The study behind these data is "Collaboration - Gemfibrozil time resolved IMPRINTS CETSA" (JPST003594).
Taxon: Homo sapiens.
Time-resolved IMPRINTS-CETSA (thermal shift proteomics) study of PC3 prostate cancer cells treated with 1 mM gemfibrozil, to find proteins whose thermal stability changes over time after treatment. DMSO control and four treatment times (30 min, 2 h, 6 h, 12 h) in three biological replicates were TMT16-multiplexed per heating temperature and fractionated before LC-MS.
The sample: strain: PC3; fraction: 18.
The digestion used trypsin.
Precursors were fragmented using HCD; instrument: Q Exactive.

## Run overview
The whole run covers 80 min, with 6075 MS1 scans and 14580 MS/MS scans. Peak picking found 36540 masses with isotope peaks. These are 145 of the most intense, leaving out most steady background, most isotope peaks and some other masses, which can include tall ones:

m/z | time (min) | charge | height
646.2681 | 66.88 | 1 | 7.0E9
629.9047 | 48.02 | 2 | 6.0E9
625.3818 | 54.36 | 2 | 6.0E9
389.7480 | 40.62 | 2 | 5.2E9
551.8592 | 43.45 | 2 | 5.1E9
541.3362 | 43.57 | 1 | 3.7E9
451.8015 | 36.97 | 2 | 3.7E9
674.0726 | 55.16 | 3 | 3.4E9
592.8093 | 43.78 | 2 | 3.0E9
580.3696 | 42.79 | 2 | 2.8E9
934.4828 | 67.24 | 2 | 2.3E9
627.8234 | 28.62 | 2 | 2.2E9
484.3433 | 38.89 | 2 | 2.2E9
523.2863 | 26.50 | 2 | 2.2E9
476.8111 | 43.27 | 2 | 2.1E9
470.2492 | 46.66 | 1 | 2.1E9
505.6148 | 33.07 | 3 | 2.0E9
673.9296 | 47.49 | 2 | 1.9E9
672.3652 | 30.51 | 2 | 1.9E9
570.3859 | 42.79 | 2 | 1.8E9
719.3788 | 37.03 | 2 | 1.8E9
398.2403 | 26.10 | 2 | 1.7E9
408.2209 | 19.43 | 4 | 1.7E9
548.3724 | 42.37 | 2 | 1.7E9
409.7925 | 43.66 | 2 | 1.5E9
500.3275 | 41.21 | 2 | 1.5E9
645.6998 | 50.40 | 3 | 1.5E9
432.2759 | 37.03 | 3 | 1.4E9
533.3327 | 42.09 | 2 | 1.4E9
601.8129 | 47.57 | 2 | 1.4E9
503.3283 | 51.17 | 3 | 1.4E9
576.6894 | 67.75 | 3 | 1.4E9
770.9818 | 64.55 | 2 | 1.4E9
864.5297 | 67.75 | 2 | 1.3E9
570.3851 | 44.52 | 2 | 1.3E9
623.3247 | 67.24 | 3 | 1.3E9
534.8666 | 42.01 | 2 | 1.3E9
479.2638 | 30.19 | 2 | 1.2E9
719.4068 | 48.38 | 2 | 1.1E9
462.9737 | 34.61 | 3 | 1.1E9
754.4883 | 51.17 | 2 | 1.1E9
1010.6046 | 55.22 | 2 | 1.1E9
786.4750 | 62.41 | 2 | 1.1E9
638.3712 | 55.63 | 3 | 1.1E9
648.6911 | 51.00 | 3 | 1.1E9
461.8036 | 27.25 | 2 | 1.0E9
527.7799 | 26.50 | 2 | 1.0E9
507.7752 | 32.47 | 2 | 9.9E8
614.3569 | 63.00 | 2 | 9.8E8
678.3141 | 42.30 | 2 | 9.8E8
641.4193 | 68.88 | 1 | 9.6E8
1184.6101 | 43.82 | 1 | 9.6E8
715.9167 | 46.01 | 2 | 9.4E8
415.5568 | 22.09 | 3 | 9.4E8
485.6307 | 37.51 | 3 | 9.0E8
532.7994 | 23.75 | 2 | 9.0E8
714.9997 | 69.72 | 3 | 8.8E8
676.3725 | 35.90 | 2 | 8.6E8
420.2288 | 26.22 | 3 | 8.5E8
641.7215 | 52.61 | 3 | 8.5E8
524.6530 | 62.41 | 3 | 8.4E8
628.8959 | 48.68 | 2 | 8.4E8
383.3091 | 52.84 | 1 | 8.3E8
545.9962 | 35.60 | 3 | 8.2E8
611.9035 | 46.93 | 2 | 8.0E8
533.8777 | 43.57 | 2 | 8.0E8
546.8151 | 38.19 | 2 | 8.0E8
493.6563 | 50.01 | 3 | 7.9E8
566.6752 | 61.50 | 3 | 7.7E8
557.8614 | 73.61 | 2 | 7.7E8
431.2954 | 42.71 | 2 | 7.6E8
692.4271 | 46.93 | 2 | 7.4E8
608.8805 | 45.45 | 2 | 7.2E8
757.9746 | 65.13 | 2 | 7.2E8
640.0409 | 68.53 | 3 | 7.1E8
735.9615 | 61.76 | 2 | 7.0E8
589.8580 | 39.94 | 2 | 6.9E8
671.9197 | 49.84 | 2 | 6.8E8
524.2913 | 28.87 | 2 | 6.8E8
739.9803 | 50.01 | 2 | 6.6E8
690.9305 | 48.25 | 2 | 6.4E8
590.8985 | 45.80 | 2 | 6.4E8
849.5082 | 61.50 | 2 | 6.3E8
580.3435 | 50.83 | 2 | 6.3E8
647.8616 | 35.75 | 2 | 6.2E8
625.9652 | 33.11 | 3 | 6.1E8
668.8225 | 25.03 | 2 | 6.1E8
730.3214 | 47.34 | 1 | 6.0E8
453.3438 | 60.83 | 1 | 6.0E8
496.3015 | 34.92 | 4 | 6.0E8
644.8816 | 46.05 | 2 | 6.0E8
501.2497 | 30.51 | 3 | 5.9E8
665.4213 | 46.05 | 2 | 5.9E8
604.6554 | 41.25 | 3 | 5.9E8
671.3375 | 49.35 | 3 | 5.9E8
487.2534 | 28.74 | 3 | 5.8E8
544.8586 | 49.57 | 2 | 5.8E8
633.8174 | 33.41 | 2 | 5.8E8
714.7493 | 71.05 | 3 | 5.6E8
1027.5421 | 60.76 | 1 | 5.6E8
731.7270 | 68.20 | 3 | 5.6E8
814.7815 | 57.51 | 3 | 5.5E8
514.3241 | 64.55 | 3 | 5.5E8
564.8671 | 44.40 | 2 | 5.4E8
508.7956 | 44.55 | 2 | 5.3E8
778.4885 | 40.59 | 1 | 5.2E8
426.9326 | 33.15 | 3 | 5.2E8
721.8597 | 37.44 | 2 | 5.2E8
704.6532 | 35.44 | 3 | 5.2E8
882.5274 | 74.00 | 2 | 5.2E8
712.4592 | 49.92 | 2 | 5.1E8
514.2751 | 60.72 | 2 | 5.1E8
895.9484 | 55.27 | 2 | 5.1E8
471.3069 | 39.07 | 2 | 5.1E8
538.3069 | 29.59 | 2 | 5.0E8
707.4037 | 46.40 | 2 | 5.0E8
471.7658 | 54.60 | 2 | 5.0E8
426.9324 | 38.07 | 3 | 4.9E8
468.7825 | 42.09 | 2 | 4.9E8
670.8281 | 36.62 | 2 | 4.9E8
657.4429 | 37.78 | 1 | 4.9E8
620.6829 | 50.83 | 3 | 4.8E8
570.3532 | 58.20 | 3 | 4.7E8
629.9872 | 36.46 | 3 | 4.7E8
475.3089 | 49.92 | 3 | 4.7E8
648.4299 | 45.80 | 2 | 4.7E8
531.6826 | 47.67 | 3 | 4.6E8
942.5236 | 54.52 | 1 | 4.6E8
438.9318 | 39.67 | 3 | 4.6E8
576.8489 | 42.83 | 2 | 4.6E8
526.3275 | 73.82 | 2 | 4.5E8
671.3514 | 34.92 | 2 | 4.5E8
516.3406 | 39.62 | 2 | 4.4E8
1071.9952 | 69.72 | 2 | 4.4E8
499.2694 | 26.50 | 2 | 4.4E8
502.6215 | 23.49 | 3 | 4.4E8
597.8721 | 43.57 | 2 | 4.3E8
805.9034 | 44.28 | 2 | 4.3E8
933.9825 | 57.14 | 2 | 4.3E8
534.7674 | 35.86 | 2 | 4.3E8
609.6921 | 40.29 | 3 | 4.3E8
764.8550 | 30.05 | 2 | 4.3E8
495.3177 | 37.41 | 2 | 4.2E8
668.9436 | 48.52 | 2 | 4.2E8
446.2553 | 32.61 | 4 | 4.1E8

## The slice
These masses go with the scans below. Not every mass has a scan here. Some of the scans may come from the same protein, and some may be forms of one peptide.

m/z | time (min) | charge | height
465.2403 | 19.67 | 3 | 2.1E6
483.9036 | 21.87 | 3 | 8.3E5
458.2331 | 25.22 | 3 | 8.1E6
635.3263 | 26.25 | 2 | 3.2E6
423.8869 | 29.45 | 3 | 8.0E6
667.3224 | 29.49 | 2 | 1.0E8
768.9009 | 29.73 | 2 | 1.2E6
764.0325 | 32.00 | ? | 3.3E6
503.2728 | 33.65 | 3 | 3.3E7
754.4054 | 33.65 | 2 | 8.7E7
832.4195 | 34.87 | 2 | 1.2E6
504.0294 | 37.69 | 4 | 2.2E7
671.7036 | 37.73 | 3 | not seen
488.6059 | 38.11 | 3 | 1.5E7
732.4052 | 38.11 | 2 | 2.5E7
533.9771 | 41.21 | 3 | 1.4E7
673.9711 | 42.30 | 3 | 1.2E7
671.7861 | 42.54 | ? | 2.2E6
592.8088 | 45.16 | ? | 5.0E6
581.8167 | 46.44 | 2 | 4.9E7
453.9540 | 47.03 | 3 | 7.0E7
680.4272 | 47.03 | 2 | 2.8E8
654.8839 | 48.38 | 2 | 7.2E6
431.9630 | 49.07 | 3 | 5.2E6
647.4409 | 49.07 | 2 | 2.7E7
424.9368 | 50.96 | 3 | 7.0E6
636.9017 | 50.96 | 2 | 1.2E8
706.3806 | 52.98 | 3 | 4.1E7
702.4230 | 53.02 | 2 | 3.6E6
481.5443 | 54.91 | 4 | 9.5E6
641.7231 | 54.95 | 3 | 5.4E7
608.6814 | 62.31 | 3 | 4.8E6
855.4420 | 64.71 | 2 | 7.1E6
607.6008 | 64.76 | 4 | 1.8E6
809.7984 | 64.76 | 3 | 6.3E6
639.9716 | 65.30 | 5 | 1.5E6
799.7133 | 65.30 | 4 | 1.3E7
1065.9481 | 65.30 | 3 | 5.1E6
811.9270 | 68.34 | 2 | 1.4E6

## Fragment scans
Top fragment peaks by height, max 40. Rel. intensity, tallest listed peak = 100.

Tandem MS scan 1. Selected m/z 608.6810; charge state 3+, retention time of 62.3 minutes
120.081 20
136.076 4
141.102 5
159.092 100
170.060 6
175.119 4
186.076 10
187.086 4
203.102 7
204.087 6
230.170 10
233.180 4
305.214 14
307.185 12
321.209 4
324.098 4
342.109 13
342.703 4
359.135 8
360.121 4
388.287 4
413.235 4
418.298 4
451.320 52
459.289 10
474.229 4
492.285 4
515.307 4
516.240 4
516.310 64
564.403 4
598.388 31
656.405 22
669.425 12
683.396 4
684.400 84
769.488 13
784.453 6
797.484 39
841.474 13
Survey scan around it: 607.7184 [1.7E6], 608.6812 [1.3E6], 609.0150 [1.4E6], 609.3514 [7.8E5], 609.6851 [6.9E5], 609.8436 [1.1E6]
Best match: [TMTpro]-PGGPALWGDAFK[TMTpro]
Estimated probability: 0.99
Protein: Protein NipSnap homolog 3A (NIPSNAP3A, Q9UFN0)
Explained peaks: imm F = 120.081, imm W = 159.092, tag ion = 305.214, WGD internal = 359.135, y1 = 451.320, b2 = 459.289, b3 = 516.310, y2 = 598.388, a5 = 656.405, y3 = 669.425, b5 = 684.400, a6 = 769.488, y4 = 784.453, b6 = 797.484, y5 = 841.474

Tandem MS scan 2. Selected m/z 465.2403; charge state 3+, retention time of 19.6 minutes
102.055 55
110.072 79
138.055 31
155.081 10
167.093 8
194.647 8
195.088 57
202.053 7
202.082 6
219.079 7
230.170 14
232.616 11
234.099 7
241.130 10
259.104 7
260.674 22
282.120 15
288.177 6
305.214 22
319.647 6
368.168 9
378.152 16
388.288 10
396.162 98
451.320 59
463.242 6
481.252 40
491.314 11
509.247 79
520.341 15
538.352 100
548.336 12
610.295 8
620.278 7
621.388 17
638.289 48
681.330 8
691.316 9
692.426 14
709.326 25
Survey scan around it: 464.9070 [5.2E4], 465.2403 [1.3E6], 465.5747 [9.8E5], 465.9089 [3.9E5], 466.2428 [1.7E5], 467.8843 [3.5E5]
Best match: HGSNIEAM[Oxidation]SK[TMTpro]
Estimated probability: 0.99
Protein: Acetyl-CoA acetyltransferase, cytosolic (ACAT2, Q9BWD1)
Explained peaks: imm E = 102.055, imm H = 110.072, a2 = 167.093, b2 = 195.088, SN internal = 202.082, AM[Oxidation] internal = 219.079, GSN internal = 259.104, y2-H2O^2+ = 260.674, b3 = 282.120, tag ion = 305.214, b6^2+ = 319.647, a4 = 368.168, b4-H2O = 378.152, b4 = 396.162, y1 = 451.320, a5 = 481.252, b5 = 509.247, y2-H2O = 520.341, y2 = 538.352, a6 = 610.295, b6-H2O = 620.278, y3-CH4SO = 621.388, b6 = 638.289, a7 = 681.330, b7-H2O = 691.316, y4-CH4SO = 692.426, b7 = 709.326

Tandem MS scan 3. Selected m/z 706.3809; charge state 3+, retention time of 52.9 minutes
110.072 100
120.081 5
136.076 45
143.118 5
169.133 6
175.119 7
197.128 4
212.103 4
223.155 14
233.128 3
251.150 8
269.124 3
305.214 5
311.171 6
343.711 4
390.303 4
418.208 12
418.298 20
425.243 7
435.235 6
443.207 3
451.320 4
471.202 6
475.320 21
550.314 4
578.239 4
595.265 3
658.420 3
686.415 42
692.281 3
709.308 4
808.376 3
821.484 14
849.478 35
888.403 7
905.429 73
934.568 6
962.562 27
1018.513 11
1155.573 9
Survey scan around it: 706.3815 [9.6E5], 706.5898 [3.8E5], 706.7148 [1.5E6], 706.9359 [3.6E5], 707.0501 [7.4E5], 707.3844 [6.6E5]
Best match: [TMTpro]-LGPNYLHIPVNC[Carbamidomethyl]PYR
Estimated probability: 0.99
Protein: Catalase (CAT, P04040)
Explained peaks: imm H = 110.072, imm Y = 136.076, PV-CO internal = 169.133, y1 = 175.119, PV internal = 197.128, PN internal = 212.103, LH-CO internal = 223.155, LH internal = 251.150, GPN internal = 269.124, tag ion = 305.214, PVN internal = 311.171, a1 = 390.303, y3-NH3 = 418.208, b1 = 418.298, y3 = 435.235, PVNC[Carbamidomethyl] internal = 471.202, b2 = 475.320, b7^2+ = 550.314, y4-NH3 = 578.239, y4 = 595.265, a4 = 658.420, b4 = 686.415, y5-NH3 = 692.281, y5 = 709.308, y6 = 808.376, a5 = 821.484, b5 = 849.478, y7-NH3 = 888.403, y7 = 905.429, a6 = 934.568, b6 = 962.562, y8 = 1018.513, y9 = 1155.573

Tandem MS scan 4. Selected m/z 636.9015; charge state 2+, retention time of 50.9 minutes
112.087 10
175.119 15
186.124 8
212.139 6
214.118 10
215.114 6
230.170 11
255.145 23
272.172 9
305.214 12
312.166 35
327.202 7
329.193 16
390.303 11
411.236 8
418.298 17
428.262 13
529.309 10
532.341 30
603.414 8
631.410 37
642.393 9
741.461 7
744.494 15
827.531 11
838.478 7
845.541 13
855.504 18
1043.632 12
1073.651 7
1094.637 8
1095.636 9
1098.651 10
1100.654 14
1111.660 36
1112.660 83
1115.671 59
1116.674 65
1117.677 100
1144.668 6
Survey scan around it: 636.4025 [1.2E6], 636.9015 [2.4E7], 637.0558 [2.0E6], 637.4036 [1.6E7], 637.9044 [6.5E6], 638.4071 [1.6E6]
Best match: [TMTpro]-LNVITVGPR
Estimated probability: 0.99
Protein: Catalase (CAT, P04040)
Explained peaks: imm R-NH3 = 112.087, y1 = 175.119, y2-NH3 = 255.145, y2 = 272.172, tag ion = 305.214, y3-NH3 = 312.166, NVI internal = 327.202, y3 = 329.193, a1 = 390.303, y4-NH3 = 411.236, b1 = 418.298, y4 = 428.262, y5 = 529.309, b2 = 532.341, a3 = 603.414, b3 = 631.410, y6 = 642.393, y7 = 741.461, b4 = 744.494, b5-H2O = 827.531, y8-NH3 = 838.478, b5 = 845.541, y8 = 855.504

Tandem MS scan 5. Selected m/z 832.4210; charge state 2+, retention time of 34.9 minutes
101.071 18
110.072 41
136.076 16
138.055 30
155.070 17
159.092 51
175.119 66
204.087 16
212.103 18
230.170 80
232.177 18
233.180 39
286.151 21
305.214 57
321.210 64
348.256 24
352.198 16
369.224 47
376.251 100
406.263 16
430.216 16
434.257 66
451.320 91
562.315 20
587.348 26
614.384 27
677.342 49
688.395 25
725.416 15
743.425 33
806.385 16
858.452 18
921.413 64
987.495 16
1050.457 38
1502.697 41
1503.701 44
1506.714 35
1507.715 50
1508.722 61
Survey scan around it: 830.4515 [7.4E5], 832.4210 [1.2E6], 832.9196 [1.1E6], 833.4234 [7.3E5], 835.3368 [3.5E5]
Best match: [TMTpro]-EQDEDEYK[TMTpro]
Estimated probability: 0.99
Protein: G patch domain-containing protein 11 (GPATCH11, Q8N954)
Explained peaks: imm Q = 101.071, imm Y = 136.076, tag ion = 305.214, a1 = 406.263, b1 = 434.257, y1 = 451.320, b2 = 562.315, y2 = 614.384, b3 = 677.342, y3-H2O = 725.416, y3 = 743.425, b4 = 806.385, y4 = 858.452, b5 = 921.413, y5 = 987.495, b6 = 1050.457

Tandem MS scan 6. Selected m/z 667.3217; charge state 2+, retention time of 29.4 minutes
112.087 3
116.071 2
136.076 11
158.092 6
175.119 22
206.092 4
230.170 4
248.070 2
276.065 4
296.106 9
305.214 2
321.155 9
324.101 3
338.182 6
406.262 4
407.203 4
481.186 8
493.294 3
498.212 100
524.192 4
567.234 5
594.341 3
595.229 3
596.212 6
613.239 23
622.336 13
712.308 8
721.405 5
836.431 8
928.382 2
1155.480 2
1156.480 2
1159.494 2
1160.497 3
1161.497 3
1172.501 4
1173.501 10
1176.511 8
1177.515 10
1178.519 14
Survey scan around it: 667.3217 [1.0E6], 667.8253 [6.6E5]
Best match: [TMTpro]-TSEVN[Deamidated]C[Carbamidomethyl]YR
Estimated probability: 0.99
Protein: CCHC-type zinc finger nucleic acid binding protein (CNBP, P62633)
Explained peaks: imm R-NH3 = 112.087, imm Y = 136.076, y1-NH3 = 158.092, y1 = 175.119, N[Deamidated]C[Carbamidomethyl]-CO internal = 248.070, N[Deamidated]C[Carbamidomethyl] internal = 276.065, C[Carbamidomethyl]Y-CO internal = 296.106, tag ion = 305.214, y2-NH3 = 321.155, C[Carbamidomethyl]Y internal = 324.101, y2 = 338.182, b1 = 406.262, y3-NH3 = 481.186, b2 = 493.294, y3 = 498.212, a3 = 594.341, y4-H2O = 595.229, y4-NH3 = 596.212, y4 = 613.239, b3 = 622.336, y5 = 712.308, b4 = 721.405, b5 = 836.431, y7 = 928.382

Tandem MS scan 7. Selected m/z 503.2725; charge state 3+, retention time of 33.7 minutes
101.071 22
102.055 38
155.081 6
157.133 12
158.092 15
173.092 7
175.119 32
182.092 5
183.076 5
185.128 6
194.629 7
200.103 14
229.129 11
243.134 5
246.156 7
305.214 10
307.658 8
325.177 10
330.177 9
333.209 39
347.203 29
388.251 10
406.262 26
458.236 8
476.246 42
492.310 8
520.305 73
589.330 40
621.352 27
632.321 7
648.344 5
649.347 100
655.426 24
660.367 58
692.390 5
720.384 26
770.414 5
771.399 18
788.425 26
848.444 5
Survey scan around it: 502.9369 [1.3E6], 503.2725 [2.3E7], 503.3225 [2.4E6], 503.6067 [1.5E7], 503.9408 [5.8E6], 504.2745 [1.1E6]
Best match: [TMTpro]-TNEAQAIETAR
Estimated probability: 0.99
Protein: Ubiquitin-conjugating enzyme E2 N (UBE2N, P61088) (or a close relative)
Explained peaks: imm Q = 101.071, imm E = 102.055, TA-H2O internal = 155.081, AI-CO internal = 157.133, y1-NH3 = 158.092, TA internal = 173.092, y1 = 175.119, AI internal = 185.128, AQ internal = 200.103, y2-NH3 = 229.129, IE internal = 243.134, y2 = 246.156, tag ion = 305.214, y3-NH3 = 330.177, y3 = 347.203, b1 = 406.262, y4-H2O = 458.236, y4 = 476.246, a2 = 492.310, b2 = 520.305, y5 = 589.330, a3 = 621.352, b3-NH3 = 632.321, b3 = 649.347, y6 = 660.367, a4 = 692.390, b4 = 720.384, y7-H2O = 770.414, y7-NH3 = 771.399, y7 = 788.425, b5 = 848.444

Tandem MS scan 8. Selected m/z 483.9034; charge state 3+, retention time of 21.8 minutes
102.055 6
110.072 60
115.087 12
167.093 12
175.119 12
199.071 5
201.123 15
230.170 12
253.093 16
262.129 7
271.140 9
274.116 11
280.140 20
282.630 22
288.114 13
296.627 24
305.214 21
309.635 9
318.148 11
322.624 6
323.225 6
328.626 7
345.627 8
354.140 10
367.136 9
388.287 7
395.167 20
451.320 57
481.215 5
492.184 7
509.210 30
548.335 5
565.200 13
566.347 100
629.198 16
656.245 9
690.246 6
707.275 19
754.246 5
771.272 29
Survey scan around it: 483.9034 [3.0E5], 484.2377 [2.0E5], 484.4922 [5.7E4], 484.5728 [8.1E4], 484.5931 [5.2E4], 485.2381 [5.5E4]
Best match: AAHDNM[Oxidation]DIDK[TMTpro]
Estimated probability: 0.99
Protein: Charged multivesicular body protein 4b (CHMP4B, Q9H444) (or a close relative)
Explained peaks: imm H = 110.072, a2 = 115.087, HD internal = 253.093, b3-H2O = 262.129, b3 = 280.140, tag ion = 305.214, b6^2+ = 328.626, HDN internal = 367.136, b4 = 395.167, y1 = 451.320, a5 = 481.215, b5-NH3 = 492.184, b5 = 509.210, y2-H2O = 548.335, y2 = 566.347, b6 = 656.245, b7-CH4SO = 707.275, b7-NH3 = 754.246, b7 = 771.272

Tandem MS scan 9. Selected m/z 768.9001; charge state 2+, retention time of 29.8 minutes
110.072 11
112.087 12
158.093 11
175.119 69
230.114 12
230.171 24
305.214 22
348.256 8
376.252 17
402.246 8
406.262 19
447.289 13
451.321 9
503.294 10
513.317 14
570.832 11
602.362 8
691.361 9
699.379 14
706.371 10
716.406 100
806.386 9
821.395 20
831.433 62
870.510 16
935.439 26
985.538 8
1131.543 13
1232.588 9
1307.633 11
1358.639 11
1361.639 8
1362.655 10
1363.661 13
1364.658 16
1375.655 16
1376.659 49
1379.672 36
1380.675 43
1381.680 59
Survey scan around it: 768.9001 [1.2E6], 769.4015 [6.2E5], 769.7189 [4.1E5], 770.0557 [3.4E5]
Best match: [TMTpro]-TANDDNVTQVR
Estimated probability: 0.99
Protein: Catalase (CAT, P04040)
Explained peaks: imm R-NH3 = 112.087, y1-NH3 = 158.093, y1 = 175.119, TQ internal = 230.114, tag ion = 305.214, y3 = 402.246, b1 = 406.262, y4 = 503.294, y5 = 602.362, y6-NH3 = 699.379, b4 = 706.371, y6 = 716.406, b5 = 821.395, y7 = 831.433, b6 = 935.439, y10 = 1131.543

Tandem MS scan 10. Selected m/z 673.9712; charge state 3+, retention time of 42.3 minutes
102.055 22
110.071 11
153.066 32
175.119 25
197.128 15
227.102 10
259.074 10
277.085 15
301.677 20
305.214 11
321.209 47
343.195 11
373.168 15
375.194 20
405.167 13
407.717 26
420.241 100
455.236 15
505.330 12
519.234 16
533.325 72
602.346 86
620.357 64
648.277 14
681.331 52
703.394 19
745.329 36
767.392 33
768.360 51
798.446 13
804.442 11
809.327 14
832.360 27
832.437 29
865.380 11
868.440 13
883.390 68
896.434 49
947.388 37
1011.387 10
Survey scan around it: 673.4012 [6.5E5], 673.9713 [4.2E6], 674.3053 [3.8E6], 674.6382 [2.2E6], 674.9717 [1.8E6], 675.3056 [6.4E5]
Best match: [TMTpro]-DISM[Oxidation]EIDSPENM[Dioxidation]MR
Estimated probability: 0.55
Alternative assignments: [TMTpro]-DISM[Oxidation]EIDSPENMM[Dioxidation]R, probability 0.35
These differ only in where the modification sits.
Protein: Coiled-coil domain-containing protein 6 (CCDC6, Q16204)
Explained peaks (first sequence): imm E = 102.055, y1 = 175.119, PE internal = 227.102, M[Oxidation]E-H2O internal = 259.074, M[Oxidation]E internal = 277.085, tag ion = 305.214, y6^2+ = 405.167, b1 = 420.241, a2 = 505.330, b2 = 533.325, b3-H2O = 602.346, b3 = 620.357, b4-CH4SO = 703.394, b4 = 767.392, y6 = 809.327, b5-CH4SO = 832.437, a5 = 868.440, b5 = 896.434, y8 = 1011.387

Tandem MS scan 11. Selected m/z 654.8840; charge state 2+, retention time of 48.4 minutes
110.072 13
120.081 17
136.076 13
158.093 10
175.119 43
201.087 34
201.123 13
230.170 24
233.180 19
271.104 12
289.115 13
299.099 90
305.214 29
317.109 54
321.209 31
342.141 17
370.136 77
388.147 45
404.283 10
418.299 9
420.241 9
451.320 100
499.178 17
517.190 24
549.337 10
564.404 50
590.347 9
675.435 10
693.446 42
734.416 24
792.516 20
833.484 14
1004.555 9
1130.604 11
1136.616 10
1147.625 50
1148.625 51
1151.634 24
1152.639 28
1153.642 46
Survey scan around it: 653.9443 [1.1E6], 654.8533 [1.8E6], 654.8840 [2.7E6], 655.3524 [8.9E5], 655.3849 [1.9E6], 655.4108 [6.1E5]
Best match: [TMTpro]-PFGQVISTR
Estimated probability: 0.80
Protein: RNA-binding motif, single-stranded-interacting protein 1 (RBMS1, P29558) (or a close relative), if the peptide is right
Explained peaks: imm F = 120.081, y1-NH3 = 158.093, y1 = 175.119, tag ion = 305.214, b2 = 549.337, b4 = 734.416, b5 = 833.484

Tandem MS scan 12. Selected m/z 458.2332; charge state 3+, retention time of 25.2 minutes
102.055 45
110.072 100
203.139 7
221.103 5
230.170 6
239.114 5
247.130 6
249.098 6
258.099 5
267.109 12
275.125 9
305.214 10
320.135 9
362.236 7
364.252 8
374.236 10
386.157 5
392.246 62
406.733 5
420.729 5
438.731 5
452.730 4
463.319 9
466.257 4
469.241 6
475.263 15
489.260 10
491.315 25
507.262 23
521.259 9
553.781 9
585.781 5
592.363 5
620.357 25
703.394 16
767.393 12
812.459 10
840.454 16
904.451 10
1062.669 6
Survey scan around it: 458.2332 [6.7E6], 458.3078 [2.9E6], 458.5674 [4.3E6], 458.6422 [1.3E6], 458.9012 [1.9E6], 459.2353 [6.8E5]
Best match: [TMTpro]-SVEM[Oxidation]HHEAL
Estimated probability: 0.99
Protein: Elongation factor 1-alpha 2 (EEF1A2, Q05639) (or a close relative)
Explained peaks: imm E = 102.055, imm H = 110.072, y2 = 203.139, HE-CO internal = 239.114, HH-CO internal = 247.130, HE-H2O internal = 249.098, HE internal = 267.109, HH internal = 275.125, tag ion = 305.214, a1 = 364.252, b1 = 392.246, b5^2+ = 452.730, a2 = 463.319, y4 = 469.241, b2 = 491.315, b6^2+ = 521.259, b7^2+ = 585.781, a3 = 592.363, b3 = 620.357, b4-CH4SO = 703.394, b4 = 767.393, b5-CH4SO = 840.454, b5 = 904.451

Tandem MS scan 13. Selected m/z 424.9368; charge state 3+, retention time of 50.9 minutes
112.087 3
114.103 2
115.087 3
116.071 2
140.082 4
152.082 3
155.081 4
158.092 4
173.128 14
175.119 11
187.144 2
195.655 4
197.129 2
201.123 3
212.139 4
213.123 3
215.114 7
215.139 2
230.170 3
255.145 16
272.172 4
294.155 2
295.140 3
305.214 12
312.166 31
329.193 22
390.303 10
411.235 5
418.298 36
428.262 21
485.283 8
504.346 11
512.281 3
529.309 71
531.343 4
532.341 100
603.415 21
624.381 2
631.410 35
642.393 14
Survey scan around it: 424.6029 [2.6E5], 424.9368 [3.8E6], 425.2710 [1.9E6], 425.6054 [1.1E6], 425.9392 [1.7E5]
The same neutral mass as scan 4, in a different charge state and at about the same time. Shared peaks include that scan's b2, b3, y1, y2, y3, y4, y5 and y6.
Best match: [TMTpro]-LNVITVGPR
Estimated probability: 0.99
Protein: Catalase (CAT, P04040)
Explained peaks: imm R-NH3 = 112.087, GP internal = 155.081, y1-NH3 = 158.092, TV-CO internal = 173.128, y1 = 175.119, IT-CO internal = 187.144, IT-H2O internal = 197.129, TV internal = 201.123, IT internal = 215.139, y2-NH3 = 255.145, y2 = 272.172, tag ion = 305.214, y3-NH3 = 312.166, y3 = 329.193, a1 = 390.303, y4-NH3 = 411.235, b1 = 418.298, y4 = 428.262, a2 = 504.346, y5-NH3 = 512.281, y5 = 529.309, b2 = 532.341, a3 = 603.415, y6-H2O = 624.381, b3 = 631.410, y6 = 642.393

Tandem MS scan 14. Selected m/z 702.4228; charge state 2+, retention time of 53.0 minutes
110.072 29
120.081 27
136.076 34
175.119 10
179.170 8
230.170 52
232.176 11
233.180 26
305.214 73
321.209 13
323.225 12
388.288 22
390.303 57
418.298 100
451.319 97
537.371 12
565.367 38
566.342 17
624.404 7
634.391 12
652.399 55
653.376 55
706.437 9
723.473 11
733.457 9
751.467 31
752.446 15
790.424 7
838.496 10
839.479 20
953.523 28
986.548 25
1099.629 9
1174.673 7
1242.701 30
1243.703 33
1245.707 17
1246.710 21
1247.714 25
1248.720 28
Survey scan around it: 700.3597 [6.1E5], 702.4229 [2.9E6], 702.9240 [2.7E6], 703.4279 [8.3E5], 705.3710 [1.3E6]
Best match: [TMTpro]-LFSVSDK[TMTpro]
Estimated probability: 0.99
Protein: Bifunctional purine biosynthesis protein ATIC (ATIC, P31939)
Explained peaks: imm F = 120.081, tag ion = 305.214, a1 = 390.303, b1 = 418.298, y1 = 451.319, a2 = 537.371, b2 = 565.367, y2 = 566.342, a3 = 624.404, b3-H2O = 634.391, b3 = 652.399, y3 = 653.376, a4 = 723.473, b4-H2O = 733.457, b4 = 751.467, y4 = 752.446, b5 = 838.496, y5 = 839.479, b6 = 953.523, y6 = 986.548

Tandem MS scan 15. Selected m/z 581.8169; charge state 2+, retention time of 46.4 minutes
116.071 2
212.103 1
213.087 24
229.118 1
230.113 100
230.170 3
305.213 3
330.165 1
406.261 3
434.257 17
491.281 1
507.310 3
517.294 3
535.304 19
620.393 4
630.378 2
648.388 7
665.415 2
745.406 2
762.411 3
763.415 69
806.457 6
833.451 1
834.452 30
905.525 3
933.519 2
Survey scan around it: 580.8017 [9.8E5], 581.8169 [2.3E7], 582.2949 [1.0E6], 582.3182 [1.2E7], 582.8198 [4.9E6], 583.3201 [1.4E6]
Best match: [TMTpro]-ETIDAVPN
Estimated probability: 0.99
Protein: BUB3-interacting and GLEBS motif-containing protein ZNF207 (ZNF207, O43670)
Explained peaks: y2-H2O = 212.103, y2-NH3 = 213.087, ID internal = 229.118, y2 = 230.113, tag ion = 305.213, TID internal = 330.165, a1 = 406.261, b1 = 434.257, a2 = 507.310, b2-H2O = 517.294, b2 = 535.304, a3 = 620.393, b3-H2O = 630.378, b3 = 648.388, b4-H2O = 745.406, b4 = 763.415, a5 = 806.457, b5 = 834.452, a6 = 905.525, b6 = 933.519

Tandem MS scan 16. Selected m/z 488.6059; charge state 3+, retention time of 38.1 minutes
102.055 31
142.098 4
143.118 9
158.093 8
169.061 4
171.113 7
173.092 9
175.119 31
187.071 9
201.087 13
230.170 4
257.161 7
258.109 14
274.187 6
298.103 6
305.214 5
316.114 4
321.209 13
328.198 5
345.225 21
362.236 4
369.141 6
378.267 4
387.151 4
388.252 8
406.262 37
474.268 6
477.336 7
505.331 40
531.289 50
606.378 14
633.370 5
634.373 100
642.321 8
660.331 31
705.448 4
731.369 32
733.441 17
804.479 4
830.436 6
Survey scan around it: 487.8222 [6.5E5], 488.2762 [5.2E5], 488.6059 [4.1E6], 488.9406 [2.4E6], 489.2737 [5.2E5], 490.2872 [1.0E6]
Best match: [TMTpro]-TVEVAEGEAVR
Estimated probability: 0.99
Protein: Protein LYRIC (MTDH, Q86UE4)
Explained peaks: imm E = 102.055, VA-CO internal = 143.118, y1-NH3 = 158.093, EG-H2O internal = 169.061, VA internal = 171.113, AE-CO internal = 173.092, y1 = 175.119, EG internal = 187.071, AE internal = 201.087, y2-NH3 = 257.161, AEG internal = 258.109, y2 = 274.187, EGE-H2O internal = 298.103, tag ion = 305.214, EGE internal = 316.114, y3-NH3 = 328.198, y3 = 345.225, a1 = 378.267, AEGE internal = 387.151, b1 = 406.262, y4 = 474.268, a2 = 477.336, b2 = 505.331, y5 = 531.289, a3 = 606.378, b3 = 634.373, y6-H2O = 642.321, y6 = 660.331, a4 = 705.448, y7 = 731.369, b4 = 733.441, b5 = 804.479, y8 = 830.436

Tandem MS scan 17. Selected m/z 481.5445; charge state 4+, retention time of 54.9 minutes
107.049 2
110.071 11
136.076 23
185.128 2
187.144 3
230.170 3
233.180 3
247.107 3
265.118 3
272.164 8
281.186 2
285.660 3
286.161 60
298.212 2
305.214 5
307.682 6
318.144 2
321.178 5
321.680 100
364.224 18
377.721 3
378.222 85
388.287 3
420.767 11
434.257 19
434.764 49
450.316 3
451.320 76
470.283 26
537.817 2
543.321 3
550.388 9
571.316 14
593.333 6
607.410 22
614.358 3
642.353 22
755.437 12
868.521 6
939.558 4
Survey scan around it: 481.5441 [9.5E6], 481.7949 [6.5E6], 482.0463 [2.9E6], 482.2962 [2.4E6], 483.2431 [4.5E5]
Best match: [TMTpro]-EHALLAYTLGVK[TMTpro]
Estimated probability: 0.99
Protein: Elongation factor 1-alpha 2 (EEF1A2, Q05639) (or a close relative)
Explained peaks: imm H = 110.071, imm Y = 136.076, AL internal = 185.128, YT-H2O internal = 247.107, YT internal = 265.118, b2^2+ = 286.161, ALL internal = 298.212, tag ion = 305.214, b3^2+ = 321.680, b4^2+ = 378.222, b1 = 434.257, b5^2+ = 434.764, y1 = 451.320, b6^2+ = 470.283, a2 = 543.321, y2 = 550.388, b2 = 571.316, b8-H2O^2+ = 593.333, y3 = 607.410, a3 = 614.358, b3 = 642.353, b4 = 755.437, b5 = 868.521, b6 = 939.558

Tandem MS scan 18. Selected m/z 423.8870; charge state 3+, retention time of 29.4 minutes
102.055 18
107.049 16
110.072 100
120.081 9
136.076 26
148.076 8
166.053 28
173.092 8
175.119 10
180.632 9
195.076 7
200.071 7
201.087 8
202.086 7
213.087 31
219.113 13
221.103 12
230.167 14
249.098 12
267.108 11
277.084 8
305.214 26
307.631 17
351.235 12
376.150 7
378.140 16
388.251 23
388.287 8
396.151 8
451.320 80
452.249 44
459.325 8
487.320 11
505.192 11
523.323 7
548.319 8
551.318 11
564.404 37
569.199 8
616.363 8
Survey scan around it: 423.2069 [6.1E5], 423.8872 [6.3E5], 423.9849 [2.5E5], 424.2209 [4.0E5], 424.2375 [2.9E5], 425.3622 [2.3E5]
Best match: M[Oxidation]YEEHLK[TMTpro]
Estimated probability: 0.95
Protein: Enhancer of rudimentary homolog (ERH, P84090)
Explained peaks: imm E = 102.055, imm H = 110.072, imm Y = 136.076, tag ion = 305.214, y3^2+ = 351.235, b3-CH4SO = 376.150, EEH-H2O internal = 378.140, EEH internal = 396.151, y1 = 451.320, b4-CH4SO = 505.192, y2 = 564.404, b4 = 569.199

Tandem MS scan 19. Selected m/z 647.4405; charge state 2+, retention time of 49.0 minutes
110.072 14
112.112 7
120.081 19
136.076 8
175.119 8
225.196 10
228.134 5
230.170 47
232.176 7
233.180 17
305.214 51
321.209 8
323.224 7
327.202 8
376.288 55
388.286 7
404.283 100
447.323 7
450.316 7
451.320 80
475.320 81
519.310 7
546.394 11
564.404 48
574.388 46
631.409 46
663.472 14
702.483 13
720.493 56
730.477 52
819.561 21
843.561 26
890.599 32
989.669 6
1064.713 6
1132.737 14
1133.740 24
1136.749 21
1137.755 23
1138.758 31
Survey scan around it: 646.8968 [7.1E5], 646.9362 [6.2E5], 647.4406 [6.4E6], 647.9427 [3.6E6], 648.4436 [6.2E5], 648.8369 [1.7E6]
Best match: [TMTpro]-VAVGVIK[TMTpro]
Estimated probability: 0.99
Protein: Elongation factor 1-alpha 2 (EEF1A2, Q05639) (or a close relative)
Explained peaks: AVG internal = 228.134, tag ion = 305.214, AVGV internal = 327.202, a1 = 376.288, b1 = 404.283, a2 = 447.323, y1 = 451.320, b2 = 475.320, a3 = 546.394, y2 = 564.404, b3 = 574.388, b4 = 631.409, y3 = 663.472, y4-H2O = 702.483, y4 = 720.493, b5 = 730.477, y5 = 819.561, b6 = 843.561, y6 = 890.599

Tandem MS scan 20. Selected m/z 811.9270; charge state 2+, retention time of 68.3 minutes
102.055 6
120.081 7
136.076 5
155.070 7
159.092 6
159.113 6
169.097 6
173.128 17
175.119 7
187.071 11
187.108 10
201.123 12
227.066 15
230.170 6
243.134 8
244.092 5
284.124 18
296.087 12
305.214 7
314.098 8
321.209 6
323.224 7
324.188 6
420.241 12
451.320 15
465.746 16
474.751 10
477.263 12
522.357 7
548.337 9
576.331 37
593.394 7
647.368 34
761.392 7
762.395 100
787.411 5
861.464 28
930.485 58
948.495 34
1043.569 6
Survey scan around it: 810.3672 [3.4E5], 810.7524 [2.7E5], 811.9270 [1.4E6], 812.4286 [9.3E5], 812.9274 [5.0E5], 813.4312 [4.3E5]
Best match: [TMTpro]-DGVADVSIEDSVI
Estimated probability: 0.99
Protein: Superoxide dismutase [Cu-Zn] (SOD1, P00441)
Explained peaks: imm E = 102.055, VS-CO internal = 159.113, VS-H2O internal = 169.097, SI-CO internal = 173.128, AD internal = 187.071, VS internal = 187.108, SI internal = 201.123, IE internal = 243.134, tag ion = 305.214, b1 = 420.241, b2 = 477.263, a3 = 548.337, b3 = 576.331, b4 = 647.368, b5 = 762.395, b6 = 861.464, b7-H2O = 930.485, b7 = 948.495, b8-H2O = 1043.569

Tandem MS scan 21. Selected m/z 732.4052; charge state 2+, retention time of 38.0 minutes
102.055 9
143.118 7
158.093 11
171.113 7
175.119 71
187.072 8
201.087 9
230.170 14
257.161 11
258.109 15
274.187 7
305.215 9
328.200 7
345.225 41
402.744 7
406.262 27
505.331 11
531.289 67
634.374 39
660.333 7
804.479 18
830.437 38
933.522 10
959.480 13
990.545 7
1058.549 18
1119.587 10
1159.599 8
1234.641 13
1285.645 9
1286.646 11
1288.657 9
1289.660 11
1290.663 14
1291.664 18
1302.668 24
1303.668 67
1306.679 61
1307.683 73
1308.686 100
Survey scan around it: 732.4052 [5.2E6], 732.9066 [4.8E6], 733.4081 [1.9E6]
The same neutral mass as scan 16, at another charge and at about the same time. The peaks in common include that scan's b3, b5, y1, y2, y3, y5, y6 and y8.
Best match: [TMTpro]-TVEVAEGEAVR
Estimated probability: 0.99
Protein: Protein LYRIC (MTDH, Q86UE4)
Explained peaks: imm E = 102.055, VA-CO internal = 143.118, y1-NH3 = 158.093, VA internal = 171.113, y1 = 175.119, EG internal = 187.072, AE internal = 201.087, y2-NH3 = 257.161, AEG internal = 258.109, y2 = 274.187, tag ion = 305.215, y3-NH3 = 328.200, y3 = 345.225, b1 = 406.262, b2 = 505.331, y5 = 531.289, b3 = 634.374, y6 = 660.333, b5 = 804.479, y8 = 830.437, b6 = 933.522, y9 = 959.480, b7 = 990.545, y10 = 1058.549, b8 = 1119.587

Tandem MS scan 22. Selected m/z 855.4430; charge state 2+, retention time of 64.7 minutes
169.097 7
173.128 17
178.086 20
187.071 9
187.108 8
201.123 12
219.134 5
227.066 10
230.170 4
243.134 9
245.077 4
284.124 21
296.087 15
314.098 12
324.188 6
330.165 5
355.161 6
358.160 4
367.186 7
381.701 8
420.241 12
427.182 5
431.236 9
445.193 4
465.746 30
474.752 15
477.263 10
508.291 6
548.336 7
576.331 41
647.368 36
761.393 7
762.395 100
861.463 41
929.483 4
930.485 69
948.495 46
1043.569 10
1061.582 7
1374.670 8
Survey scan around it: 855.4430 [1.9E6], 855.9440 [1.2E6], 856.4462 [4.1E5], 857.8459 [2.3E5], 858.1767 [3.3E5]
Compared with scan 20, this peptide measures about 87.03 Da heavier. Shared peaks include that scan's b1, b2, b3, b4, b5, b6 and b7.
Best match: [TMTpro]-DGVADVSIEDSVIS
Estimated probability: 0.99
Protein: Superoxide dismutase [Cu-Zn] (SOD1, P00441)
Explained peaks: VS-H2O internal = 169.097, AD internal = 187.071, VS internal = 187.108, y2-H2O = 201.123, y2 = 219.134, ED-H2O internal = 227.066, IE internal = 243.134, ED internal = 245.077, SIE internal = 330.165, IED internal = 358.160, b1 = 420.241, SIED internal = 445.193, b2 = 477.263, a3 = 548.336, b3 = 576.331, b4 = 647.368, b5 = 762.395, b6 = 861.463, b7-H2O = 930.485, b7 = 948.495, b8-H2O = 1043.569, b8 = 1061.582, b11-H2O = 1374.670

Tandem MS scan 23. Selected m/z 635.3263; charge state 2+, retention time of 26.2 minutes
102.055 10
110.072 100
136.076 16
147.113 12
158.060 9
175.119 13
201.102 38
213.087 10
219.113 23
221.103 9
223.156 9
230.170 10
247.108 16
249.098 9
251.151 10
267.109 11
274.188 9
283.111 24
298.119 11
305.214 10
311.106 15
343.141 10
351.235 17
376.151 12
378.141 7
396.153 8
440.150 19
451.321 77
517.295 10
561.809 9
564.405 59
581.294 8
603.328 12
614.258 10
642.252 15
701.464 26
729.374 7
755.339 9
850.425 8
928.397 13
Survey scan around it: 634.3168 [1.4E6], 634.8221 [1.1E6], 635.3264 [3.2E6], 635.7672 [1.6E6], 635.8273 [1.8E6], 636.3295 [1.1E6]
Best match: M[Oxidation]YEEHLK[TMTpro]
Estimated probability: 0.99
Protein: Enhancer of rudimentary homolog (ERH, P84090)
Explained peaks: imm E = 102.055, imm H = 110.072, imm Y = 136.076, HL-CO internal = 223.156, b2-CH4SO = 247.108, EH-H2O internal = 249.098, HL internal = 251.151, EH internal = 267.109, a2 = 283.111, tag ion = 305.214, b2 = 311.106, b3-CH4SO = 376.151, EEH-H2O internal = 378.141, EEH internal = 396.153, b3 = 440.150, y1 = 451.321, y6^2+ = 561.809, y2 = 564.405, p-CH4SO^2+ = 603.328, b5-CH4SO = 642.252, y3 = 701.464, b6-CH4SO = 755.339

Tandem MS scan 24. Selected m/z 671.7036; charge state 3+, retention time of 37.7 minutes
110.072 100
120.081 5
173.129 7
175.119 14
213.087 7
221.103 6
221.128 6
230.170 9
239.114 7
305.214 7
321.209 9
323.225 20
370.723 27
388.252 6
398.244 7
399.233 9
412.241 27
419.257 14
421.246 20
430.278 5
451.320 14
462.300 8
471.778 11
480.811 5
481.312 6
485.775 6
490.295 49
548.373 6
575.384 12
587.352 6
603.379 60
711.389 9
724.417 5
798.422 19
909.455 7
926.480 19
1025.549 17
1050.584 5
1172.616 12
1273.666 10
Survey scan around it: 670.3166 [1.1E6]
Best match: [TMTpro]-NAIHTFVQSGSHLAAR
Estimated probability: 0.99
Protein: Catalase (CAT, P04040)
Explained peaks: imm H = 110.072, imm F = 120.081, y1 = 175.119, HT-H2O internal = 221.103, HT internal = 239.114, tag ion = 305.214, b4^2+ = 370.723, b5-H2O^2+ = 412.241, b1 = 419.257, b5^2+ = 421.246, y4 = 430.278, a2 = 462.300, b6-H2O^2+ = 485.775, b2 = 490.295, a3 = 575.384, b3 = 603.379, y7 = 711.389, y8 = 798.422, y9-NH3 = 909.455, y9 = 926.480, y10 = 1025.549, y11 = 1172.616, y12 = 1273.666

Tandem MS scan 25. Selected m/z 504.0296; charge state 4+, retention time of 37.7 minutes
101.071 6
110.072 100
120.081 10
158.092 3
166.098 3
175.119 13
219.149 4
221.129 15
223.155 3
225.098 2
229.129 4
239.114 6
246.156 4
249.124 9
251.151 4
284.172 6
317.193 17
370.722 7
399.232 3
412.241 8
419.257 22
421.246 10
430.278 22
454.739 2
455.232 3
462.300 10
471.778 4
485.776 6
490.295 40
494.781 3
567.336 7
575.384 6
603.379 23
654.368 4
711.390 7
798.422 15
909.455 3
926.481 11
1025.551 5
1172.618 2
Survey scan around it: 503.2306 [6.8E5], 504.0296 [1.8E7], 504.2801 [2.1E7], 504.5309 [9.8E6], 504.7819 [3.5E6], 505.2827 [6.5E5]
Same neutral mass as scan 24, at another charge and at about the same time. The peaks in common include that scan's b5^2+, y1, y4, y7, y8, y9, y10 and y11.
Best match: [TMTpro]-NAIHTFVQSGSHLAAR
Estimated probability: 0.99
Protein: Catalase (CAT, P04040)
Explained peaks: imm Q = 101.071, imm H = 110.072, imm F = 120.081, y1-NH3 = 158.092, y1 = 175.119, TF-CO internal = 221.129, IH-CO internal = 223.155, SH internal = 225.098, y2-NH3 = 229.129, HT internal = 239.114, y2 = 246.156, TF internal = 249.124, IH internal = 251.151, y5^2+ = 284.172, y3 = 317.193, b4^2+ = 370.722, b5-H2O^2+ = 412.241, b1 = 419.257, b5^2+ = 421.246, y4 = 430.278, y9-H2O^2+ = 454.739, y9-NH3^2+ = 455.232, a2 = 462.300, b6-H2O^2+ = 485.776, b2 = 490.295, b6^2+ = 494.781, y5 = 567.336, a3 = 575.384, b3 = 603.379, y6 = 654.368, y7 = 711.390, y8 = 798.422, y9-NH3 = 909.455, y9 = 926.481, y10 = 1025.551, y11 = 1172.618

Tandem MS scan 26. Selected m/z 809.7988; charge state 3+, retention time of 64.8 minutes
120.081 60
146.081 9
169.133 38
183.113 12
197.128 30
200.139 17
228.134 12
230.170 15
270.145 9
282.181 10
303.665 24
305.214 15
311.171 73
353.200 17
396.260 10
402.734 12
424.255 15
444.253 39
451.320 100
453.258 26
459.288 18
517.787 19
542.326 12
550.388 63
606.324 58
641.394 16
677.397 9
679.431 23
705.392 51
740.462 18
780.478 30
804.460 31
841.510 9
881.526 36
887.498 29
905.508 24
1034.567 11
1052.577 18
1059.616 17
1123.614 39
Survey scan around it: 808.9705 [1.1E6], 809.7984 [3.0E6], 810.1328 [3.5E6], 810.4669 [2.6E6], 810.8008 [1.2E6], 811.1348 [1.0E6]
Best match: [TMTpro]-PGM[Oxidation]VVTFAPVNITTEVK[TMTpro]
Estimated probability: 0.98
Protein: Elongation factor 1-alpha 2 (EEF1A2, Q05639)
Explained peaks: imm F = 120.081, PV-CO internal = 169.133, PV internal = 197.128, NI-CO internal = 200.139, NI internal = 228.134, tag ion = 305.214, PVN internal = 311.171, PVNI internal = 424.255, y1 = 451.320, b2 = 459.288, b3-CH4SO = 542.326, y2 = 550.388, b3 = 606.324, b4-CH4SO = 641.394, a4 = 677.397, y3 = 679.431, b4 = 705.392, b5-CH4SO = 740.462, y4 = 780.478, b5 = 804.460, b6-CH4SO = 841.510, y5 = 881.526, b6-H2O = 887.498, b6 = 905.508, b7-H2O = 1034.567, b7 = 1052.577, b8-CH4SO = 1059.616, b8 = 1123.614

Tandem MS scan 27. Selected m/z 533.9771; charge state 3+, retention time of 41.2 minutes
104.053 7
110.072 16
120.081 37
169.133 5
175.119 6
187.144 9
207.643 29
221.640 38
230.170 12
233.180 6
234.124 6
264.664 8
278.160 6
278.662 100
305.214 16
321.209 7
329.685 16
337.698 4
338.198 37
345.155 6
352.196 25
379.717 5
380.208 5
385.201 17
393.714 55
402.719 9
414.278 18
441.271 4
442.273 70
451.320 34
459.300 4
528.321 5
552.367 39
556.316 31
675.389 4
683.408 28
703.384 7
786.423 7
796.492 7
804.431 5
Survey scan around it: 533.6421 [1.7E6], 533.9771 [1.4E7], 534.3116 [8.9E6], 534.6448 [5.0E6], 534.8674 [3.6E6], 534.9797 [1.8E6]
Best match: [TMTpro]-HNFTIMTK[TMTpro]
Estimated probability: 0.99
Protein: Calcium-binding protein 39 (CAB39, Q9Y376)
Explained peaks: imm M = 104.053, imm H = 110.072, imm F = 120.081, b1^2+ = 221.640, b2^2+ = 278.662, tag ion = 305.214, b3^2+ = 352.196, b4-H2O^2+ = 393.714, b4^2+ = 402.719, a1 = 414.278, b1 = 442.273, y1 = 451.320, a2 = 528.321, y2 = 552.367, b2 = 556.316, a3 = 675.389, y3 = 683.408, b3 = 703.384, b4-H2O = 786.423, y4 = 796.492, b4 = 804.431

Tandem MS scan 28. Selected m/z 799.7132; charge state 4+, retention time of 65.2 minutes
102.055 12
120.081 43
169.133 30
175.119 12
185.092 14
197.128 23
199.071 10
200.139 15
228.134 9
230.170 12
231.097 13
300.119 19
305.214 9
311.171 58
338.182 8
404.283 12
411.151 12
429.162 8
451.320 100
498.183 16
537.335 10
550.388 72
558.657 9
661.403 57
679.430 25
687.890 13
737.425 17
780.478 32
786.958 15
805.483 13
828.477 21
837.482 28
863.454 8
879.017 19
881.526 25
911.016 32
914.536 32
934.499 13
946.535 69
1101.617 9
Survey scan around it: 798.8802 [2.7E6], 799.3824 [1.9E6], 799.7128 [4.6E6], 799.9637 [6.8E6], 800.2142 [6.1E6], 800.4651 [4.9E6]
Compared with scan 26, the neutral mass is about 768.45 Da heavier. The peaks in common include that scan's y1, y2, y3, y4 and y5.
Best match: [TMTpro]-VETGILRPGM[Oxidation]VVTFAPVNITTEVK[TMTpro]
Estimated probability: 0.98
Protein: Elongation factor 1-alpha 2 (EEF1A2, Q05639)
Explained peaks: imm E = 102.055, imm F = 120.081, PV-CO internal = 169.133, PV internal = 197.128, NI-CO internal = 200.139, NI internal = 228.134, ET internal = 231.097, tag ion = 305.214, PVN internal = 311.171, b1 = 404.283, y1 = 451.320, b7^2+ = 537.335, y2 = 550.388, y3 = 679.430, b10^2+ = 687.890, b11^2+ = 737.425, y4 = 780.478, b12^2+ = 786.958, b13-H2O^2+ = 828.477, b13^2+ = 837.482, y5 = 881.526, b14^2+ = 911.016, b15^2+ = 946.535, b18^2+ = 1101.617

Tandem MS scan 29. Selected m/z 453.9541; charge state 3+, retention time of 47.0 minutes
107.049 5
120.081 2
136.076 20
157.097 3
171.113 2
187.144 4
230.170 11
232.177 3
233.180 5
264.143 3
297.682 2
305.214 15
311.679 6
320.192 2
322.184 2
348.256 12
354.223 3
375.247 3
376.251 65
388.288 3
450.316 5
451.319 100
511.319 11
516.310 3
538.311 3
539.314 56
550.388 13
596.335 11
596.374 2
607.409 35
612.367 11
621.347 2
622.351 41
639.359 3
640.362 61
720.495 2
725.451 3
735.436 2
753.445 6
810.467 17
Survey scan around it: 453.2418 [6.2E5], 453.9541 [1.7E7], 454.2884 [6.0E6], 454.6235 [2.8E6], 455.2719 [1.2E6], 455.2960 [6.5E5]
Against scan 17, the neutral mass is about 563.31 Da lighter. Recurring here: scan 17's y1, y2 and y3. Moved by the same mass: scan 17's b6 to 376.251 (b1 here).
Best match: [TMTpro]-AYTLGVK[TMTpro]
Estimated probability: 0.99
Protein: Elongation factor 1-alpha 2 (EEF1A2, Q05639) (or a close relative)
Explained peaks: imm Y = 136.076, GV internal = 157.097, LG internal = 171.113, tag ion = 305.214, a1 = 348.256, b1 = 376.251, y1 = 451.319, a2 = 511.319, b2 = 539.314, y2 = 550.388, y3 = 607.409, a3 = 612.367, b3-H2O = 622.351, b3 = 640.362, y4 = 720.495, a4 = 725.451, b4-H2O = 735.436, b4 = 753.445, b5 = 810.467

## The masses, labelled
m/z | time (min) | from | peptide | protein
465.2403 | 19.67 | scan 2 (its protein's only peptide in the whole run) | HGSNIEAM[Oxidation]SK[TMTpro] | ACAT2 (rests on one peptide)
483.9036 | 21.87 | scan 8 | AAHDNM[Oxidation]DIDK[TMTpro] | CHMP4B (or a close relative)
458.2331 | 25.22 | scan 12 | [TMTpro]-SVEM[Oxidation]HHEAL | EEF1A2 (or a close relative)
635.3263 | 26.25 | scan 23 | M[Oxidation]YEEHLK[TMTpro] | ERH
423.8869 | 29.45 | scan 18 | M[Oxidation]YEEHLK[TMTpro] | ERH
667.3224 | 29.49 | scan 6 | [TMTpro]-TSEVN[Deamidated]C[Carbamidomethyl]YR | CNBP
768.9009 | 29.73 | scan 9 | [TMTpro]-TANDDNVTQVR | CAT
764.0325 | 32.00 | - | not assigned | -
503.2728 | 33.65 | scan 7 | [TMTpro]-TNEAQAIETAR | UBE2N (or a close relative)
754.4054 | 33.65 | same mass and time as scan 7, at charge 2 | [TMTpro]-TNEAQAIETAR | UBE2N (or a close relative)
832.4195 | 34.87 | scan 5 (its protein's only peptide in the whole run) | [TMTpro]-EQDEDEYK[TMTpro] | GPATCH11 (rests on one peptide)
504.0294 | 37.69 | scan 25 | [TMTpro]-NAIHTFVQSGSHLAAR | CAT
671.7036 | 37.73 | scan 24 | [TMTpro]-NAIHTFVQSGSHLAAR | CAT
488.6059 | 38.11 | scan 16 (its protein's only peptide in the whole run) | [TMTpro]-TVEVAEGEAVR | MTDH (rests on one peptide)
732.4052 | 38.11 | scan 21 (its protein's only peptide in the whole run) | [TMTpro]-TVEVAEGEAVR | MTDH (rests on one peptide)
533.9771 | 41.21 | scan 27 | [TMTpro]-HNFTIMTK[TMTpro] | CAB39
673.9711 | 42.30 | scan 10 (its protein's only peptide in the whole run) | [TMTpro]-DISM[Oxidation]EIDSPENM[Dioxidation]MR (site uncertain) | CCDC6 (rests on one peptide)
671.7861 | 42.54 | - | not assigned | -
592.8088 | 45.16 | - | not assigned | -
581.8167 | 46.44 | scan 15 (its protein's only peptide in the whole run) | [TMTpro]-ETIDAVPN | ZNF207 (rests on one peptide)
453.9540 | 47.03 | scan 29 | [TMTpro]-AYTLGVK[TMTpro] | EEF1A2 (or a close relative)
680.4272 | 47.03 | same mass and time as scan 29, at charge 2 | [TMTpro]-AYTLGVK[TMTpro] | EEF1A2 (or a close relative)
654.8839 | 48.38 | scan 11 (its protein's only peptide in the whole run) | [TMTpro]-PFGQVISTR (uncertain) | RBMS1 (or a close relative), if the peptide is right (rests on one peptide)
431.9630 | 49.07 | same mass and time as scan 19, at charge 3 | [TMTpro]-VAVGVIK[TMTpro] | EEF1A2 (or a close relative)
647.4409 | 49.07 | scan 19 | [TMTpro]-VAVGVIK[TMTpro] | EEF1A2 (or a close relative)
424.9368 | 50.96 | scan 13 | [TMTpro]-LNVITVGPR | CAT
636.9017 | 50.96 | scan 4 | [TMTpro]-LNVITVGPR | CAT
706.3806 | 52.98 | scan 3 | [TMTpro]-LGPNYLHIPVNC[Carbamidomethyl]PYR | CAT
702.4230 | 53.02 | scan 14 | [TMTpro]-LFSVSDK[TMTpro] | ATIC
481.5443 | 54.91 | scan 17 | [TMTpro]-EHALLAYTLGVK[TMTpro] | EEF1A2 (or a close relative)
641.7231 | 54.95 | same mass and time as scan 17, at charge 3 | [TMTpro]-EHALLAYTLGVK[TMTpro] | EEF1A2 (or a close relative)
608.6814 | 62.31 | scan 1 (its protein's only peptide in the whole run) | [TMTpro]-PGGPALWGDAFK[TMTpro] | NIPSNAP3A (rests on one peptide)
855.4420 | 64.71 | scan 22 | [TMTpro]-DGVADVSIEDSVIS | SOD1
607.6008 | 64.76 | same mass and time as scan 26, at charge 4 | [TMTpro]-PGM[Oxidation]VVTFAPVNITTEVK[TMTpro] | EEF1A2
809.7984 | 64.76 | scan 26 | [TMTpro]-PGM[Oxidation]VVTFAPVNITTEVK[TMTpro] | EEF1A2
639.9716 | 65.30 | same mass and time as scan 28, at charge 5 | [TMTpro]-VETGILRPGM[Oxidation]VVTFAPVNITTEVK[TMTpro] | EEF1A2
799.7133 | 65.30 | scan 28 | [TMTpro]-VETGILRPGM[Oxidation]VVTFAPVNITTEVK[TMTpro] | EEF1A2
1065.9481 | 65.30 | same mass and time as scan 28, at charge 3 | [TMTpro]-VETGILRPGM[Oxidation]VVTFAPVNITTEVK[TMTpro] | EEF1A2
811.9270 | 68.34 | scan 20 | [TMTpro]-DGVADVSIEDSVI | SOD1

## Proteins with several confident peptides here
- Scans 3, 4, 9, 13, 24 and 25: 4 peptides of Catalase (CAT, P04040). These scans cover residues 39-47, 366-380, 434-444 and 507-522 of its 527 residues.
- Scans 12, 17, 19, 26, 28 and 29: 6 peptides of Elongation factor 1-alpha 2 (EEF1A2, Q05639). These scans cover residues 135-146, 267-299 and 433-439 of its 463 residues. 4 of the peptides could also come from a close relative.
- Scans 20 and 22: 2 peptides of Superoxide dismutase [Cu-Zn] (SOD1, P00441). These scans cover residues 93-106 of its 154 residues.